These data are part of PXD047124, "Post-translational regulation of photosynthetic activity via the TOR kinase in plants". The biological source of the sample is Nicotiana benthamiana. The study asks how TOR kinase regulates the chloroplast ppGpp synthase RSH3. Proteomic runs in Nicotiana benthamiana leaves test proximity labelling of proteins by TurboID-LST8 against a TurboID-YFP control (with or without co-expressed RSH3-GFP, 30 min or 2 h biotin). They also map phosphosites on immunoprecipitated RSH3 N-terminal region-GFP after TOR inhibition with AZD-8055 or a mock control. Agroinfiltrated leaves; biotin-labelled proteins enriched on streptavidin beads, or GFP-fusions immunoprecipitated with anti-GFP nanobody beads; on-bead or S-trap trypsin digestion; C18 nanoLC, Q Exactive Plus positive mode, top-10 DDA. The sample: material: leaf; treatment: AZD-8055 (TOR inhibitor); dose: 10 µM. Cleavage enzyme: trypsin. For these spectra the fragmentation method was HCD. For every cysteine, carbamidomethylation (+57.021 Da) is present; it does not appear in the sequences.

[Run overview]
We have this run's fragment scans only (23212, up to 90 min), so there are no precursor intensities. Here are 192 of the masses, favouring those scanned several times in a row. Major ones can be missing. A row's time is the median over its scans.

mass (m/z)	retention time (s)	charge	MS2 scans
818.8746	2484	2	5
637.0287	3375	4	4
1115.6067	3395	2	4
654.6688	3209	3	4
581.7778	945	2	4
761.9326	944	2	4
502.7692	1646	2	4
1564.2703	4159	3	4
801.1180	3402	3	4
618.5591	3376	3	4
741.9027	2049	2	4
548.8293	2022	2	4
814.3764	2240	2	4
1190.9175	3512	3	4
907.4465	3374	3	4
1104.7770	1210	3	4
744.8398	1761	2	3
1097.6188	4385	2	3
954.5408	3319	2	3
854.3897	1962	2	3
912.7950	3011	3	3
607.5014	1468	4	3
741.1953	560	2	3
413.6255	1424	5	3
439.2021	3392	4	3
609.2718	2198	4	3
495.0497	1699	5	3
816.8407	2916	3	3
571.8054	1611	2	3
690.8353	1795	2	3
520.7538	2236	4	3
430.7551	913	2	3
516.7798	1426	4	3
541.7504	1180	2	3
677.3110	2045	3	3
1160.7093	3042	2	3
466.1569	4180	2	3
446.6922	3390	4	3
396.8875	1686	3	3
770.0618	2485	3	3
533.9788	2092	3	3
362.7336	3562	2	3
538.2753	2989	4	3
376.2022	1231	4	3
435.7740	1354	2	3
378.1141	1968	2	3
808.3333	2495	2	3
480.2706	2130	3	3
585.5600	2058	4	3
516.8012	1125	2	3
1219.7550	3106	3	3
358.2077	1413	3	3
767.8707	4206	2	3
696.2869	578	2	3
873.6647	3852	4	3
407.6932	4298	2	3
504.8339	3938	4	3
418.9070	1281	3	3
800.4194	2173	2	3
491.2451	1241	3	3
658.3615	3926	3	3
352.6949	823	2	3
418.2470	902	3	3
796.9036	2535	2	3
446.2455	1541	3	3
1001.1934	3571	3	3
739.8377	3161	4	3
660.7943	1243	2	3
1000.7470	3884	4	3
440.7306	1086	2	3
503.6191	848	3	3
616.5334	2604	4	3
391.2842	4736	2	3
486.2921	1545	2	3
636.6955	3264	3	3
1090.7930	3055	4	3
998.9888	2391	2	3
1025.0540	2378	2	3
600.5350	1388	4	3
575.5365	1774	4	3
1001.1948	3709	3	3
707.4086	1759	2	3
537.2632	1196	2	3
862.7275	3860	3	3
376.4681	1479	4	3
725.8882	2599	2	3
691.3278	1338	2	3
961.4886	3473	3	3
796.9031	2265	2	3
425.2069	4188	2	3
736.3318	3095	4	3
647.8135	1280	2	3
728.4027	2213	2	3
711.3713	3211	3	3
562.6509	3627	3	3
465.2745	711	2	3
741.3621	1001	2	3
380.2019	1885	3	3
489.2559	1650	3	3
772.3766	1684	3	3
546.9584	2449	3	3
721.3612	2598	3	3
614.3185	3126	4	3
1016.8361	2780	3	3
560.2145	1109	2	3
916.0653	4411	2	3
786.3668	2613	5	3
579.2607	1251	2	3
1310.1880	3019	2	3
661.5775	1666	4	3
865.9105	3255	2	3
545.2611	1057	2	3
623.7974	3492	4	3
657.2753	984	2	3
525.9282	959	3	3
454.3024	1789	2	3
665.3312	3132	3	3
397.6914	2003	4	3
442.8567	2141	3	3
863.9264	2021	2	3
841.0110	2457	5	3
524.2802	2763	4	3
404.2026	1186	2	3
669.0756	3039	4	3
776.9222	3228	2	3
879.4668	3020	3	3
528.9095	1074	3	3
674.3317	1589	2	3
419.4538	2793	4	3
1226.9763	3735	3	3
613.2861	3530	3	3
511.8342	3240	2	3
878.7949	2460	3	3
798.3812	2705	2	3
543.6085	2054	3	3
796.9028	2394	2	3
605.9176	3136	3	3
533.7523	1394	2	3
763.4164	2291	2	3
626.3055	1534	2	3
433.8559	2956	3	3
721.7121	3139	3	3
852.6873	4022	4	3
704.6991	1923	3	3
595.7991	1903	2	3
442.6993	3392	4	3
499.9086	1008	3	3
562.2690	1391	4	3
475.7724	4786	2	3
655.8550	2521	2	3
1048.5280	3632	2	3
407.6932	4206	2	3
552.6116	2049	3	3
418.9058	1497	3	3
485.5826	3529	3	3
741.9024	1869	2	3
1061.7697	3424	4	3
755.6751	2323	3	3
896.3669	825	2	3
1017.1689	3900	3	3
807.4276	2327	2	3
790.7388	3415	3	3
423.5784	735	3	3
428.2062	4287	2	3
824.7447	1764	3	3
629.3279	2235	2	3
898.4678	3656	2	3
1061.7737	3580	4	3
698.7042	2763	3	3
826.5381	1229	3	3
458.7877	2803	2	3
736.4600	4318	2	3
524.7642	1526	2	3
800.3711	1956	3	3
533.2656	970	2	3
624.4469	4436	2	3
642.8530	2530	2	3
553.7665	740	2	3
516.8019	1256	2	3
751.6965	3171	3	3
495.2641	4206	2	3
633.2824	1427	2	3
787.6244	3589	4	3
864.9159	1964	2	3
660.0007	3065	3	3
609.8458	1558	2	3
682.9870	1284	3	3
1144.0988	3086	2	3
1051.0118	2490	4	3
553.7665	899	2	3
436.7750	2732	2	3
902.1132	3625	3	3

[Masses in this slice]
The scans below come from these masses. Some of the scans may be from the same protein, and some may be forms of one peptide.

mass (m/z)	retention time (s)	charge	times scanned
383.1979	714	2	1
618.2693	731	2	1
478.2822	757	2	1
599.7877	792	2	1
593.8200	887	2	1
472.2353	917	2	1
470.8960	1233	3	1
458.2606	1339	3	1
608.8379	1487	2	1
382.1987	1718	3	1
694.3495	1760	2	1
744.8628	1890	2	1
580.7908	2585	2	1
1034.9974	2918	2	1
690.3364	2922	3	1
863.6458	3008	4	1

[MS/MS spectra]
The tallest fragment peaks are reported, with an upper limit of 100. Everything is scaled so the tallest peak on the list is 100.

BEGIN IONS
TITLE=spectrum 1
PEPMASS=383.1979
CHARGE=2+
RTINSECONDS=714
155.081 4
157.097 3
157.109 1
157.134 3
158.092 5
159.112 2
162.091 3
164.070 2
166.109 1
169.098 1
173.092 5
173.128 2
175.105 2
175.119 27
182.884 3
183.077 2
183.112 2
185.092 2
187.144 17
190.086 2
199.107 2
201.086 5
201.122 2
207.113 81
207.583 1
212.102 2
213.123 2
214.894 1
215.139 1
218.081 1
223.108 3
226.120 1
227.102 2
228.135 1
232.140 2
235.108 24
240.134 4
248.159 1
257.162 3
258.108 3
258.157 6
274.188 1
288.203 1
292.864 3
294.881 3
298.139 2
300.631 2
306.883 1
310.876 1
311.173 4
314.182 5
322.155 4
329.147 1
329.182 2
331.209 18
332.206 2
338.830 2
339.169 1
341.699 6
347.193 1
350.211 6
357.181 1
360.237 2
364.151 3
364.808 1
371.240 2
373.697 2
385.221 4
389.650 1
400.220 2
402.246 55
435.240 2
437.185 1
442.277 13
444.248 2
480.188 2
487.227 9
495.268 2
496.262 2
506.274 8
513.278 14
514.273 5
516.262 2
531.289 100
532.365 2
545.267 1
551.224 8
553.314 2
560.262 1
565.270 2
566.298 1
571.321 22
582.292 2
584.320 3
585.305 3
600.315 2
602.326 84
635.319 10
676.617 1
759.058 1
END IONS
Possible sequences:
  YAEAGVR (prob. 99%)
Annotated peaks:
y5 531.289
y6 602.326
a2 207.113
y4 402.246
y1 175.119
b2 235.108
y3 331.209
y5-H2O 513.278
y3-NH3 314.182
int(AE) 201.086
y1-NH3 158.092
int(AE-CO) 173.092
y4-NH3 385.221
b3 364.151
int(GV) 157.097
y2-NH3 257.162
y6-H2O 584.320
int(EAG) 258.108
y6-NH3 585.305
int(AE-H2O) 183.077
y2 274.188
int(AEAG) 329.147
int(AGV) 228.135
y1-H2O 157.109

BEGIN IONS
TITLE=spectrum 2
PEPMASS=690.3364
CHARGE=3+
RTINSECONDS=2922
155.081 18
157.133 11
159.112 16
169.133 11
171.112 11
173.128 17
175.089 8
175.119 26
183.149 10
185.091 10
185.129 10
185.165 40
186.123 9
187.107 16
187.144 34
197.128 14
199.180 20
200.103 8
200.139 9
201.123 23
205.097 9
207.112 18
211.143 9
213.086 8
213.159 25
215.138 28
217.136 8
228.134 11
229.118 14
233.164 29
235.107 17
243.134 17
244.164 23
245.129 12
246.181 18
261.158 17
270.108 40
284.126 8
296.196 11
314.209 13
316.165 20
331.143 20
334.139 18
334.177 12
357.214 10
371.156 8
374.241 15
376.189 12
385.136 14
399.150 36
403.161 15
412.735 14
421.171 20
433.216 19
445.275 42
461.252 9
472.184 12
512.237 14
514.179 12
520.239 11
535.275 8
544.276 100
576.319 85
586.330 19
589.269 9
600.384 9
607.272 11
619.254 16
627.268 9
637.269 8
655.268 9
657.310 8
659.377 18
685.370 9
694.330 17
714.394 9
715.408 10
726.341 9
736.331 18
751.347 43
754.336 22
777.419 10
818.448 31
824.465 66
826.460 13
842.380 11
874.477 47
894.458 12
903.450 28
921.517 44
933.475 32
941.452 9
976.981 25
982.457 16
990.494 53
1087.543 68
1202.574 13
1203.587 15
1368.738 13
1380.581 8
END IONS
Possible sequences:
  VSFADSFIDPGDEIMAQVK (prob. 99%)
Annotated peaks:
y10++ 544.276
y5 576.319
y10 1087.543
y9 990.494
y4 445.275
int(DPG) 270.108
int(PGDE) 399.150
y8 933.475
y7 818.448
b7 754.336
int(SFAD) 421.171
int(MAQ) 331.143
b3-H2O 316.165
b7-H2O 736.331
y2 246.181
int(FAD) 334.139
b9 982.457
b2 187.107
a2 159.112
y11 M+1 1203.587
y3 374.241
int(DPGD) 385.136
int(PGDEI) 512.237
y11 1202.574
int(FID) 376.189
b3 334.177
b6 607.272
b5 520.239
y3-NH3 357.214
b6-H2O 589.269
a7 726.341
y18+++ 657.310
y10-H2O++ 535.275
b13 1380.581

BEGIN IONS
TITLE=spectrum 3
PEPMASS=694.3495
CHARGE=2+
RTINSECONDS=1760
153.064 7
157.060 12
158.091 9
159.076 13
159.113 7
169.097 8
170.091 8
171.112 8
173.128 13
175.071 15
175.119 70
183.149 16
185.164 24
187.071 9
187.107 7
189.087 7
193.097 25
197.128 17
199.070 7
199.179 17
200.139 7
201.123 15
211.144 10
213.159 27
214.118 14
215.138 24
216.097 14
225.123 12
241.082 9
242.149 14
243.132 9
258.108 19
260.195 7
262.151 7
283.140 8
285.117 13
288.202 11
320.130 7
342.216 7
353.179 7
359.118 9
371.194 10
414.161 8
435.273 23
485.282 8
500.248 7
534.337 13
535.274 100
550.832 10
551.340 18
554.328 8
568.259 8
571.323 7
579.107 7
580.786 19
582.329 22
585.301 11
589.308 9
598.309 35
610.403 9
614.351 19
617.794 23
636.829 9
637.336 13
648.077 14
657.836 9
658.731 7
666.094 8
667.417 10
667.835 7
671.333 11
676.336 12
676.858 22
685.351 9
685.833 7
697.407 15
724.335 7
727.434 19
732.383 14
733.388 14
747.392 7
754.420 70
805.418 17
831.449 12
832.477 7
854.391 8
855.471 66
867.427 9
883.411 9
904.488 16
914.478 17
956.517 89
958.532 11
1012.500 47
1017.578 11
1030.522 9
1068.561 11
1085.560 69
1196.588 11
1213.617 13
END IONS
Possible sequences:
  SSQETTGYVFLR (prob. 99%)
Annotated peaks:
y8 956.517
y1 175.119
y6 754.420
y9 1085.560
y7 855.471
y10-H2O++ 598.309
y3 435.273
y5 697.407
b2 175.071
b3-H2O 285.117
y4 534.337
y10 1213.617
b2-H2O 157.060
y10-NH3 1196.588
y2 288.202
y1-NH3 158.091
b4-H2O 414.161
precursor-NH3++ 685.833

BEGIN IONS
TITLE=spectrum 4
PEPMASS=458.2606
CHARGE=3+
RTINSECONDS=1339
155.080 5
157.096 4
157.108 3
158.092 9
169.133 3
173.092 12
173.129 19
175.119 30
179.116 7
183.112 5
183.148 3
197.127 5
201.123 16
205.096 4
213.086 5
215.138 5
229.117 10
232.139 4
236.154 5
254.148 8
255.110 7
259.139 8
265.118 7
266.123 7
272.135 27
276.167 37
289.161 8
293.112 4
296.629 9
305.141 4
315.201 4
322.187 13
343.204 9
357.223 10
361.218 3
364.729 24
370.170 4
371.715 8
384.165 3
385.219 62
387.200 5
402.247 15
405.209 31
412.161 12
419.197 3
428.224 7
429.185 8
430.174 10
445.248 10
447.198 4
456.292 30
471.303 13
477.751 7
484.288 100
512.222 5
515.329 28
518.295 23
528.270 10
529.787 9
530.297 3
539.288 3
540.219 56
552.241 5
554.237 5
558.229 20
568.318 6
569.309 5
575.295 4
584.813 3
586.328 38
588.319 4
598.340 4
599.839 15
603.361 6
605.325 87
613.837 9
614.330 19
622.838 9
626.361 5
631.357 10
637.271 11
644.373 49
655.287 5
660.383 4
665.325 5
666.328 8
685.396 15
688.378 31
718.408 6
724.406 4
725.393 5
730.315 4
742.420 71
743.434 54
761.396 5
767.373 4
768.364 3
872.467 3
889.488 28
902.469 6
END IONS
Possible sequences:
  RDIVFGVDRPAK (prob. 99%)
Annotated peaks:
b4 484.288
b11-NH3++ 605.325
y7 742.420
b3 385.219
y5 586.328
b6 688.378
a4 456.292
y8 889.488
b2 272.135
b5-NH3 614.330
y2-NH3 201.123
y6 685.396
y11-H2O++ 599.839
y4 471.303
int(DI) 229.117
y8++ 445.248
a3 357.223
b5 631.357
b11++ 613.837
y6++ 343.204
b9++ 529.787
y7++ 371.715
b2-NH3 255.110
int(GVDR) 428.224
a5 603.361
b8 902.469
y5-H2O 568.318
y4++ 236.154
y5-NH3 569.309
y7-NH3 725.393
a6 660.383
y7-H2O 724.406
int(GV) 157.096
int(FG) 205.096
y3 315.201
y8-NH3 872.467
Probably mixed in: EYHQPLSLETR/3 at m/z 458.23, with y1 175.119, y2 276.167, b2 293.112, y3 405.209, b3 430.174, y4 518.295, b4 558.229, b5 655.287, y6 718.408, b6 768.364

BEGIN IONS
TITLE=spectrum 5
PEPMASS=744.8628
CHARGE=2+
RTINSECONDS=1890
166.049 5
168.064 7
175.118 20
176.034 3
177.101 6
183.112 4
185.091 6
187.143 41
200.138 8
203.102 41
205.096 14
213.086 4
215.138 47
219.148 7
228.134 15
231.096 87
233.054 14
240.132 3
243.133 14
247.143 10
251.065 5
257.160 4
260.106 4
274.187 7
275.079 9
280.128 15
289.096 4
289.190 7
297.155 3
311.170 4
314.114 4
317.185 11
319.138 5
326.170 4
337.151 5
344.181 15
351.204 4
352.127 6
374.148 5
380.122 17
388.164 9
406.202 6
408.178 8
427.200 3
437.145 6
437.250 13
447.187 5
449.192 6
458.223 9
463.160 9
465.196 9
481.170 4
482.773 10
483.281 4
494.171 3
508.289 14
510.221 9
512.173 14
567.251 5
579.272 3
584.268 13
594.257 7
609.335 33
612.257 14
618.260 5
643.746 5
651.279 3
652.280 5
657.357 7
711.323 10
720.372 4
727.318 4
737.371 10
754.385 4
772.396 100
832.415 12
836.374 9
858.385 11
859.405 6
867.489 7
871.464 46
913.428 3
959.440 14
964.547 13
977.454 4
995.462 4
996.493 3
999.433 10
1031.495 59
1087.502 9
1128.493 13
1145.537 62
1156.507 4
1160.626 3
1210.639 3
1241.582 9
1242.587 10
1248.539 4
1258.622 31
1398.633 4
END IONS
Possible sequences:
  TELNCVYTAYVR (prob. 99%)
Annotated peaks:
y6 772.396
b2 231.096
y9 1145.537
y8 1031.495
int(EL-CO) 215.138
y7 871.464
a2 203.102
y5 609.335
y10 1258.622
y1 175.118
b3 344.181
int(LN) 228.134
int(EL) 243.133
y4 508.289
y3 437.250
b4 458.223
int(NC) 275.079
int(LNC) 388.164
int(LN-CO) 200.138
y2 274.187
b5 618.260
int(NCV) 374.148
y6-H2O 754.385
b2-H2O 213.086
int(CV) 260.106
b3-H2O 326.170
y2-NH3 257.160

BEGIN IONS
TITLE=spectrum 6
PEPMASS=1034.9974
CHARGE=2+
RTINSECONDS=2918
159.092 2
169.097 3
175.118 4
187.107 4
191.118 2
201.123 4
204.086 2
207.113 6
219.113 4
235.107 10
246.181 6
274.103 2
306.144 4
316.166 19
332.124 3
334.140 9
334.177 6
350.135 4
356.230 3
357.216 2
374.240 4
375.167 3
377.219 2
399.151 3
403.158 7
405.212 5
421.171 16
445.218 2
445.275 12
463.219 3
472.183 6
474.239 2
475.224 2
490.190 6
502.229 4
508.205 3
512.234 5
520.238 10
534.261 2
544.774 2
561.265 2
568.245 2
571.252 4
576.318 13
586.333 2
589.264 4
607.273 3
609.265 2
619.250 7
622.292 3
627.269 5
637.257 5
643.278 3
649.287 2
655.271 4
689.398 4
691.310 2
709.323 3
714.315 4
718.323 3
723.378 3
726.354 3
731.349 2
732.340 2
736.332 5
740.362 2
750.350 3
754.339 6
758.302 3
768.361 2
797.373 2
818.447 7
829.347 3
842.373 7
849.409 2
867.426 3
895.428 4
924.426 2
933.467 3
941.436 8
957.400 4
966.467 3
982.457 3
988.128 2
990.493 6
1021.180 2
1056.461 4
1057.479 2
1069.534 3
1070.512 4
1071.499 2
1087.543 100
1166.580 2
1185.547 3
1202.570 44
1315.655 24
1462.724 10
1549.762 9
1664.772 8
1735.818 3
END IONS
The same neutral mass as scan 2, at another charge and at about the same time. The peaks in common include that scan's y3, y4, y5, y7, y8, y9, y10 and y11.
Possible sequences:
  VSFADSFIDPGDEIMAQVK (prob. 99%)
Annotated peaks:
y10 1087.543
y11 1202.570
y12 1315.655
b3-H2O 316.166
int(SFAD) 421.171
y5 576.318
y4 445.275
int(SF) 235.107
b5 520.238
y13 1462.724
int(FAD) 334.140
y14 1549.762
y15 1664.772
y7 818.447
y9 990.493
b7 754.339
int(SF-CO) 207.113
y2 246.181
b3 334.177
int(PGDEI) 512.234
b4 405.212
b7-H2O 736.332
y3 374.240
b6-H2O 589.264
int(SFA) 306.144
y6 689.398
b5-H2O 502.229
y10-NH3 1070.512
b2 187.107
int(DSF) 350.135
int(FA) 219.113
int(PGDEIM) 643.278
b9 982.457
int(DSF-H2O) 332.124
b6 607.273
y16 1735.818
y11-NH3 1185.547
int(DSFI) 463.219
y3-H2O 356.230
y10-H2O 1069.534
b8 867.426
y8 933.467
int(PGDE) 399.151
b2-H2O 169.097
y3-NH3 357.216
b8-H2O 849.409
int(ADS) 274.103
a4 377.219
int(FA-CO) 191.118

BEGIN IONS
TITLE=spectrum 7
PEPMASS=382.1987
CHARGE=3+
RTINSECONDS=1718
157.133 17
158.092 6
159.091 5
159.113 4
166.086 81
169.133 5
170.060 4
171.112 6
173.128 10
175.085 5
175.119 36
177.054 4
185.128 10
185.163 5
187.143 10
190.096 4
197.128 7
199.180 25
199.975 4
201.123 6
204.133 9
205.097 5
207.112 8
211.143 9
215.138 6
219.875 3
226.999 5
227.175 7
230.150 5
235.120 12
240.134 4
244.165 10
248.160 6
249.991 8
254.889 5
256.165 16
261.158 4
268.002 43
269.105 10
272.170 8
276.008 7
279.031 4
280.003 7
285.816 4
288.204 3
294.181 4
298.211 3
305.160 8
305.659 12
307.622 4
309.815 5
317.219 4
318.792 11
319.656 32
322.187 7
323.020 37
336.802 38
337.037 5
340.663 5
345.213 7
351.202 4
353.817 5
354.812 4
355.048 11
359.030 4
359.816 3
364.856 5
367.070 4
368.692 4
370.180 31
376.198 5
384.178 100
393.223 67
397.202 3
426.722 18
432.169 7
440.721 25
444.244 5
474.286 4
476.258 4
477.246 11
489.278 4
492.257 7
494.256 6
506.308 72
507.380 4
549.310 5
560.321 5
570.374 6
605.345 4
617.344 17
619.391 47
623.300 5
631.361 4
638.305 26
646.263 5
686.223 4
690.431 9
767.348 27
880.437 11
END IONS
Possible sequences: no reliable match

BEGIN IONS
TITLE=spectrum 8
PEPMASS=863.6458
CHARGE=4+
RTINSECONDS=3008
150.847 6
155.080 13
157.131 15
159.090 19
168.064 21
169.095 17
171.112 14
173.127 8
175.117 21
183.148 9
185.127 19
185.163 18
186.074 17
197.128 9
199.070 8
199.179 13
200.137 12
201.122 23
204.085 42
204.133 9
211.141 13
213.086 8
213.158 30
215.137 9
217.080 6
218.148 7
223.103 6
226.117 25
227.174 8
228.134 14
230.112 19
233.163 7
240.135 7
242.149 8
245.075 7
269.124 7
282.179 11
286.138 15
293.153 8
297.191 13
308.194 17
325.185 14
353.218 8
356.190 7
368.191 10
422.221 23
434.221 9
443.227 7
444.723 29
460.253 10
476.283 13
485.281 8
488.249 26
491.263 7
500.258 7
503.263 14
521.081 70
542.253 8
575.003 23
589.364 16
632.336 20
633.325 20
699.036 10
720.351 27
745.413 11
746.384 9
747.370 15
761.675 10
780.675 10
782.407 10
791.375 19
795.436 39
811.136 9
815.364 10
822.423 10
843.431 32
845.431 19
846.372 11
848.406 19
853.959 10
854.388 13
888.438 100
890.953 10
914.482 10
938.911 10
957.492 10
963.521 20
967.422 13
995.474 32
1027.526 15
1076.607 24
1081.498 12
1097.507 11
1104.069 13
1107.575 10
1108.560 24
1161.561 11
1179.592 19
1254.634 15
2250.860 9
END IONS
Possible sequences: no peptide assigned

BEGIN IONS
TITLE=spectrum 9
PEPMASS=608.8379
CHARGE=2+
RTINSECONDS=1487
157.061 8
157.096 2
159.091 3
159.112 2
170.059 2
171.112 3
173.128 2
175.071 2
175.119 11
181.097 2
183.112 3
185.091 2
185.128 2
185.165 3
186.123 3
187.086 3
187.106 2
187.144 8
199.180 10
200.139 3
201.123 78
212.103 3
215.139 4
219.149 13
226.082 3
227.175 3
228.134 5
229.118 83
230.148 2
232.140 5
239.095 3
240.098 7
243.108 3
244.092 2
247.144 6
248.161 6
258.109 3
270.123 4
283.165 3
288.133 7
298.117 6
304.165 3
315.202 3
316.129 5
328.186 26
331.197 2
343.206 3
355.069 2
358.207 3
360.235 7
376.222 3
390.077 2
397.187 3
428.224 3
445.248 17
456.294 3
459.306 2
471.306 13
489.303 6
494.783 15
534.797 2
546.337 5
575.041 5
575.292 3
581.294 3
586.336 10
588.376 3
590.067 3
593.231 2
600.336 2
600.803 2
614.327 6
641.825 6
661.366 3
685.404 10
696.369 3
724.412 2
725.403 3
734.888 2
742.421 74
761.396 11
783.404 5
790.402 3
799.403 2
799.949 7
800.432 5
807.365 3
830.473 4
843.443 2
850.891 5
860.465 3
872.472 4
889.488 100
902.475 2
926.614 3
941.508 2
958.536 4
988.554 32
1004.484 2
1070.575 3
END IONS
Against scan 4, this peptide measures about 156.10 Da lighter. The peaks in common include that scan's y3, y4, y5, y6, y6++, y7, y8 and y8++. Moved by the same mass: that scan's b3 to 229.118 (b2 here), b4 to 328.186 (b3 here).
Possible sequences:
  DIVFGVDRPAK (prob. 99%)
Annotated peaks:
y8 889.488
b2 229.118
a2 201.123
y7 742.421
y9 988.554
b3 328.186
y8++ 445.248
y9++ 494.783
int(VF-CO) 219.149
y4 471.306
y6 685.404
y5 586.336
int(VF) 247.144
y8-NH3 872.472
y3 315.202
y7-NH3 725.403
int(VFG) 304.165
y2-H2O 200.139
int(GVDR) 428.224
y6++ 343.206
b10 1070.575
int(GV) 157.096
y7-H2O 724.412
b8 902.475

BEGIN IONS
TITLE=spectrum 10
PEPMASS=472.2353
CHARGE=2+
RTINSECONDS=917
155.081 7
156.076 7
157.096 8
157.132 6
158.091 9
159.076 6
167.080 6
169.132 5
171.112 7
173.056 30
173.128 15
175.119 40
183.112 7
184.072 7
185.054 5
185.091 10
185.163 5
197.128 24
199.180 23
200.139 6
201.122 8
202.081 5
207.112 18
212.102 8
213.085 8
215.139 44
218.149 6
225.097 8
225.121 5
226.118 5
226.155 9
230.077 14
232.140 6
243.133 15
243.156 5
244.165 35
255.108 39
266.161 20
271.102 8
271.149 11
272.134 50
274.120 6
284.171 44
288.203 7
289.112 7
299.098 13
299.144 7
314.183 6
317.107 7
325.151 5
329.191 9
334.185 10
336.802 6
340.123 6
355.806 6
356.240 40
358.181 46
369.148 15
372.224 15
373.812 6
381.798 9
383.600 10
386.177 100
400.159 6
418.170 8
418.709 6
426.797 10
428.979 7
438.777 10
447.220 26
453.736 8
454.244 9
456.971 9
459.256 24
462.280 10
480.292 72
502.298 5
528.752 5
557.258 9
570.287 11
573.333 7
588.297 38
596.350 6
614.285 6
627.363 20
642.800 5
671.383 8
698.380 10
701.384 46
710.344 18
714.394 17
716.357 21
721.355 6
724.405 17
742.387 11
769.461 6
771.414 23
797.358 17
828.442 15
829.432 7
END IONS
Possible sequences:
  N[Deamidated]GGSFPVHK (prob. 99%)
Annotated peaks:
y4 480.292
y2 284.171
b2 173.056
y7 771.414
y2-H2O 266.161
y5 627.363
y6 714.394
b8 797.358
y8 828.442
b3 230.077
b4-H2O 299.098
y4-H2O 462.280
a4 289.112
b4 317.107
y4-NH3++ 232.140
y5++ 314.183
a3 202.081

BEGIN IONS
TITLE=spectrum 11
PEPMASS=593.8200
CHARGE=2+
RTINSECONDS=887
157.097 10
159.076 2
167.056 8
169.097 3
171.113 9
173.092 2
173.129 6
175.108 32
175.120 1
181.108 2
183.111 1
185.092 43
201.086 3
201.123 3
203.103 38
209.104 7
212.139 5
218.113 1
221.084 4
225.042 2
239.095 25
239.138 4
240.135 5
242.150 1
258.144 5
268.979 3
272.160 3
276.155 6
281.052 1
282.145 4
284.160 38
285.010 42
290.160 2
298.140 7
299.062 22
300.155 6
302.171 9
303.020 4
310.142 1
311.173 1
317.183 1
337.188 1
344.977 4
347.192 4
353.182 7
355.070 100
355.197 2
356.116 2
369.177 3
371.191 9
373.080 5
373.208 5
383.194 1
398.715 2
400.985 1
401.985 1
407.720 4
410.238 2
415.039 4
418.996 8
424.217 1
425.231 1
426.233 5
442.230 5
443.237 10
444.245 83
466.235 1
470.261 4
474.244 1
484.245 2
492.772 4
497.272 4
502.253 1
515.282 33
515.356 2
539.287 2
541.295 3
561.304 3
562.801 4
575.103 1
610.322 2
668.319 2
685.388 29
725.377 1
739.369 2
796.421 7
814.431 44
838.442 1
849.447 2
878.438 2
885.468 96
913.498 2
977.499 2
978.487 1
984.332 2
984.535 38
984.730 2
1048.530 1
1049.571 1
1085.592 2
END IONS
Possible sequences: none found

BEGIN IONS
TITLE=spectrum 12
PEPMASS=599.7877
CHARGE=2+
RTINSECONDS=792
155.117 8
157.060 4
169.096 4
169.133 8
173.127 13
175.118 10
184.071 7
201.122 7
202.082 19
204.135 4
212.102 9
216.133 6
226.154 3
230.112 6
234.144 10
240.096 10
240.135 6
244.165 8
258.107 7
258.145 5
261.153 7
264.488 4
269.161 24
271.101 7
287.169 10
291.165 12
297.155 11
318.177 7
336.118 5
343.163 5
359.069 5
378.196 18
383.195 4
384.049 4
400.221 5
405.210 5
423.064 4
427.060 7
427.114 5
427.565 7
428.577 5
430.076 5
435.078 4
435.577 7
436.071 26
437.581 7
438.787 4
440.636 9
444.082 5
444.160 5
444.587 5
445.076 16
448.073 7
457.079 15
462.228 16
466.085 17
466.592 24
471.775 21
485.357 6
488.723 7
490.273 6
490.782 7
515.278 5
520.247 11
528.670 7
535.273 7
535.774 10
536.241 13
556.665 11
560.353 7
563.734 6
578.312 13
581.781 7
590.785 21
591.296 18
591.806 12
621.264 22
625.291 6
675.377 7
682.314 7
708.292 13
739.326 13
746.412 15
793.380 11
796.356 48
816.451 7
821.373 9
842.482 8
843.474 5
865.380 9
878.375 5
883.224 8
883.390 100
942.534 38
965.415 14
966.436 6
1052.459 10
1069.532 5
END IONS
Possible sequences:
  GREYDSISGSK (prob. 90%)
Annotated peaks:
b5 621.264
precursor-H2O++ 590.785
y4 378.196
b6 708.292
y6 578.312
y3 291.165
a7 793.380
b10 1052.459
y2 234.144
b7 821.373
y2-H2O 216.133

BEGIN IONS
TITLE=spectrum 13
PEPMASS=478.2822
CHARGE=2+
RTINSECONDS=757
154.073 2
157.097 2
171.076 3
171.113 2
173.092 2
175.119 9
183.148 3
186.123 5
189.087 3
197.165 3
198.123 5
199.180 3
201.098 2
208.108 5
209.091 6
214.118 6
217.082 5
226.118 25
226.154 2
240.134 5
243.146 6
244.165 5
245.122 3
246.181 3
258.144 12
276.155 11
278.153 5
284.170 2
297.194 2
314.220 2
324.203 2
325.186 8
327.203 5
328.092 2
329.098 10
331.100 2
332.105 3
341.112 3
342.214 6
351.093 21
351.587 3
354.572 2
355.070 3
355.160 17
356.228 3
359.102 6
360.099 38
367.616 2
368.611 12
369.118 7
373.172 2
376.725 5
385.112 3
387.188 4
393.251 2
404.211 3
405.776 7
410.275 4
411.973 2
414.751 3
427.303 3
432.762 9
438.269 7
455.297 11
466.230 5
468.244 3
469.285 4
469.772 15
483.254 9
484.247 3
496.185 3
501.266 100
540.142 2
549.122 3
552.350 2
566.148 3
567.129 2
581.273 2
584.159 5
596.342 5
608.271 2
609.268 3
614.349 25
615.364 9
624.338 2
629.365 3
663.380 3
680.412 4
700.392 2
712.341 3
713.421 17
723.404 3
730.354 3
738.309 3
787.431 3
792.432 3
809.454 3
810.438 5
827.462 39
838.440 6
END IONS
Possible sequences:
  KNVLPQEK (prob. 99%)
Annotated peaks:
y4 501.266
y7 827.462
b2-NH3 226.118
y5 614.349
y6 713.421
int(PQE) 355.160
precursor-NH3++ 469.772
y2-H2O 258.144
b4 455.297
y2 276.155
y4-H2O 483.254
b3-NH3 325.186
b4-NH3 438.269
b2 243.146
int(NV) 214.118
b3 342.214
int(NV-CO) 186.123
y7-NH3 810.438
int(NVL) 327.203
y5-H2O 596.342
y3-NH3 387.188
b6 680.412
y4-NH3 484.247
int(LPQE) 468.244
b7-NH3 792.432
y3 404.211
a4 427.303
b7 809.454
b6-NH3 663.380
a3 314.220
b5 552.350
b3-H2O 324.203

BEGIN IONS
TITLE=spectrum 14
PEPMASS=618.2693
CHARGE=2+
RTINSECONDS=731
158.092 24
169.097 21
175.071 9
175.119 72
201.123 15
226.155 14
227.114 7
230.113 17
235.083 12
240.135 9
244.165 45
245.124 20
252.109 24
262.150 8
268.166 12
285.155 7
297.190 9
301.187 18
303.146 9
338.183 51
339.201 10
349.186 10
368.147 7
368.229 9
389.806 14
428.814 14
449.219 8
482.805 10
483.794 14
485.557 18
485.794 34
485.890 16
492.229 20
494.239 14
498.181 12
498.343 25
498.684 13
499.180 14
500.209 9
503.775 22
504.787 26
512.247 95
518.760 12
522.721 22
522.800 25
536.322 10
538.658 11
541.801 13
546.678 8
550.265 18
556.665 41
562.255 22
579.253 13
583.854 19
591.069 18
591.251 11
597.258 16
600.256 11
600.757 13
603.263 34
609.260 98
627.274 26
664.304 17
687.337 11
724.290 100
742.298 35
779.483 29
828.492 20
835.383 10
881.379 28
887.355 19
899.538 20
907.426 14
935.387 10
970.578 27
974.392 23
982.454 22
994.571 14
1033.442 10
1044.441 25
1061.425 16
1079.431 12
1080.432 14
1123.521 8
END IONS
Possible sequences:
  SSYRDDYSSR (prob. 99%)
Annotated peaks:
b6 724.290
b5 609.260
y4 512.247
y1 175.119
y6 742.298
y7-NH3 881.379
y5 627.274
y8-NH3 1044.441
y1-NH3 158.092
b8 974.392
y8-NH3++ 522.721
y2-NH3 245.124
b7 887.355
b9 1061.425
b4 494.239
b5-H2O 591.251
y3 349.186
b2 175.071
y2 262.150

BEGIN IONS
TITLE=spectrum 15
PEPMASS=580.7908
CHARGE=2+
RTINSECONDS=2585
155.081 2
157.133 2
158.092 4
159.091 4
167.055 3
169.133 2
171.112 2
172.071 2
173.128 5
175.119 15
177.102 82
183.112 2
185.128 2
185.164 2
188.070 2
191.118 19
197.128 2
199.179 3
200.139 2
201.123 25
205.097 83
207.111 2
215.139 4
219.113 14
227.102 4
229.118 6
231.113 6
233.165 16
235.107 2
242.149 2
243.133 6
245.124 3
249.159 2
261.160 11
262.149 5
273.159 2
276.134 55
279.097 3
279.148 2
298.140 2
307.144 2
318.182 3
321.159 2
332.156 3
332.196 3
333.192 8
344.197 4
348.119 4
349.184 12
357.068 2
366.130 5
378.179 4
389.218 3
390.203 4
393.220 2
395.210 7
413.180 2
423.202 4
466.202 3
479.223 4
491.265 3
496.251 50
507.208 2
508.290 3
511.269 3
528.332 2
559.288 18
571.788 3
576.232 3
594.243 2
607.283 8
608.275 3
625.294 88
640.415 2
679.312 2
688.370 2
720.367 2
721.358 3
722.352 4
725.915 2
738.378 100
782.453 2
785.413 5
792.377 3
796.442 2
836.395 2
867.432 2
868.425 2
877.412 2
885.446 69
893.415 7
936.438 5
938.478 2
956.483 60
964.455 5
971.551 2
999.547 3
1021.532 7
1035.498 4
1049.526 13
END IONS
Possible sequences:
  GFAFLEFSSR (prob. 99%)
Annotated peaks:
y6 738.378
y5 625.294
b2 205.097
a2 177.102
y7 885.446
y8 956.483
b3 276.134
y4 496.251
int(FA-CO) 191.118
int(FL-CO) 233.165
y1 175.119
int(FA) 219.113
y3 349.184
int(FL) 261.160
y5-H2O 607.283
a4 395.210
int(LE) 243.133
y2 262.149
b4 423.202
int(LE-CO) 215.139
y1-NH3 158.092
int(FLE) 390.203
y4-NH3 479.223
y3-NH3 332.156
precursor-H2O++ 571.788
int(AFL) 332.196
y6-NH3 721.358
y2-NH3 245.124
int(FS-CO) 207.111
y6-H2O 720.367
y7-H2O 867.432
int(FS) 235.107
y7-NH3 868.425
y8-H2O 938.478

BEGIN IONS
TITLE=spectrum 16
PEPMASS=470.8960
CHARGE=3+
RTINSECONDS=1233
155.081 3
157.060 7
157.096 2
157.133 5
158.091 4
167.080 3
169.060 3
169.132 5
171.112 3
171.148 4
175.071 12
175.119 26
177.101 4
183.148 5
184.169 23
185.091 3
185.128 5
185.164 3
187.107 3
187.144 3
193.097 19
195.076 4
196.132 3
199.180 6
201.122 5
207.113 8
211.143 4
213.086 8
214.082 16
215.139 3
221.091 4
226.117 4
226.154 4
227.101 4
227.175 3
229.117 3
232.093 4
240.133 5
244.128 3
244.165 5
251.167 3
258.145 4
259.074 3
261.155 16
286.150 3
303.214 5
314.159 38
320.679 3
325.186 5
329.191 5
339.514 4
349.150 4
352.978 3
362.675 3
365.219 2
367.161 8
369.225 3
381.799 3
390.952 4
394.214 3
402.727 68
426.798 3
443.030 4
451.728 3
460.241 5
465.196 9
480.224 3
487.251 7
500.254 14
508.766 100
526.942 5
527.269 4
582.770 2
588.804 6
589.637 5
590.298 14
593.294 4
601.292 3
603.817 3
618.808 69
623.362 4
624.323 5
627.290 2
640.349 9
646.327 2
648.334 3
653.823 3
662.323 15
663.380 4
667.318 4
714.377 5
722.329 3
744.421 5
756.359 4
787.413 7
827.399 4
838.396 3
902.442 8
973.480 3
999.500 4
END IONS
Possible sequences:
  SSGYPDFPRGTAR (prob. 99%)
Annotated peaks:
y9++ 508.766
y11++ 618.808
y7++ 402.727
y1 175.119
int(GY-CO) 193.097
b3-H2O 214.082
y12++ 662.323
y9-NH3++ 500.254
y10++ 590.298
b2 175.071
y6-NH3 640.349
int(PD) 213.086
y8-NH3 902.442
b2-H2O 157.060
y7-NH3 787.413
y8++ 460.241
y6++ 329.191
b3 232.093
int(GY) 221.091
y9-NH3 999.500
y1-NH3 158.091
int(PD-CO) 185.091
y7-NH3++ 394.214
y8-NH3++ 451.728
y6-NH3++ 320.679

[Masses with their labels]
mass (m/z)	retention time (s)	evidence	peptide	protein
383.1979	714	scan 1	YAEAGVR	Heterogeneous nuclear ribonucleoprotein R-like isoform X2 (A0A1U7V7Z0)
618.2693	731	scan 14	SSYRDDYSSR	Heterogeneous nuclear ribonucleoprotein R-like isoform X2 (A0A1U7V7Z0)
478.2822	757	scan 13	KNVLPQEK	a variant or close relative of 60S ribosomal protein L6-like isoform X1 (A0A1U7WD54)
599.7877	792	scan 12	GREYDSISGSK	Heterogeneous nuclear ribonucleoprotein R-like isoform X2 (A0A1U7V7Z0)
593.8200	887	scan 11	unknown	-
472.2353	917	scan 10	N[Deamidated]GGSFPVHK	60S ribosomal protein L6-like isoform X1 (A0A1U7WD54)
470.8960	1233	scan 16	SSGYPDFPRGTAR	Heterogeneous nuclear ribonucleoprotein R-like isoform X2 (A0A1U7V7Z0)
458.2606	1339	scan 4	RDIVFGVDRPAK	Heterogeneous nuclear ribonucleoprotein R-like isoform X2 (A0A1U7V7Z0)
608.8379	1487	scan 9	DIVFGVDRPAK	Heterogeneous nuclear ribonucleoprotein R-like isoform X2 (A0A1U7V7Z0)
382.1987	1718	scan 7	unknown	-
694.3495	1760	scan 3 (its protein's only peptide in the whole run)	SSQETTGYVFLR	Pectinesterase (A0A1U7YGV1) (rests on one peptide)
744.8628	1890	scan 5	TELNCVYTAYVR	Lipoxygenase homology domain-containing protein 1-like (A0A1U7VQC1)
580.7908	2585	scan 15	GFAFLEFSSR	Heterogeneous nuclear ribonucleoprotein R-like isoform X2 (A0A1U7V7Z0)
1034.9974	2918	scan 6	VSFADSFIDPGDEIMAQVK	Heterogeneous nuclear ribonucleoprotein R-like isoform X2 (A0A1U7V7Z0)
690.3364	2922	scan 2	VSFADSFIDPGDEIMAQVK	Heterogeneous nuclear ribonucleoprotein R-like isoform X2 (A0A1U7V7Z0)
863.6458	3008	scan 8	unknown	-

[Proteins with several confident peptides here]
- Scans 1, 2, 4, 6, 9, 12, 14, 15 and 16: 8 peptides of Heterogeneous nuclear ribonucleoprotein R-like isoform X2 (LOC104213308, A0A1U7V7Z0, Nicotiana sylvestris). These scans cover residues 334-343, 356-386, 602-624, 652-662 and 675-681 of its 795 residues.
- Scans 10 and 13: 2 peptides of 60S ribosomal protein L6-like isoform X1 (LOC104222608, A0A1U7WD54, Nicotiana sylvestris) or of its close relatives.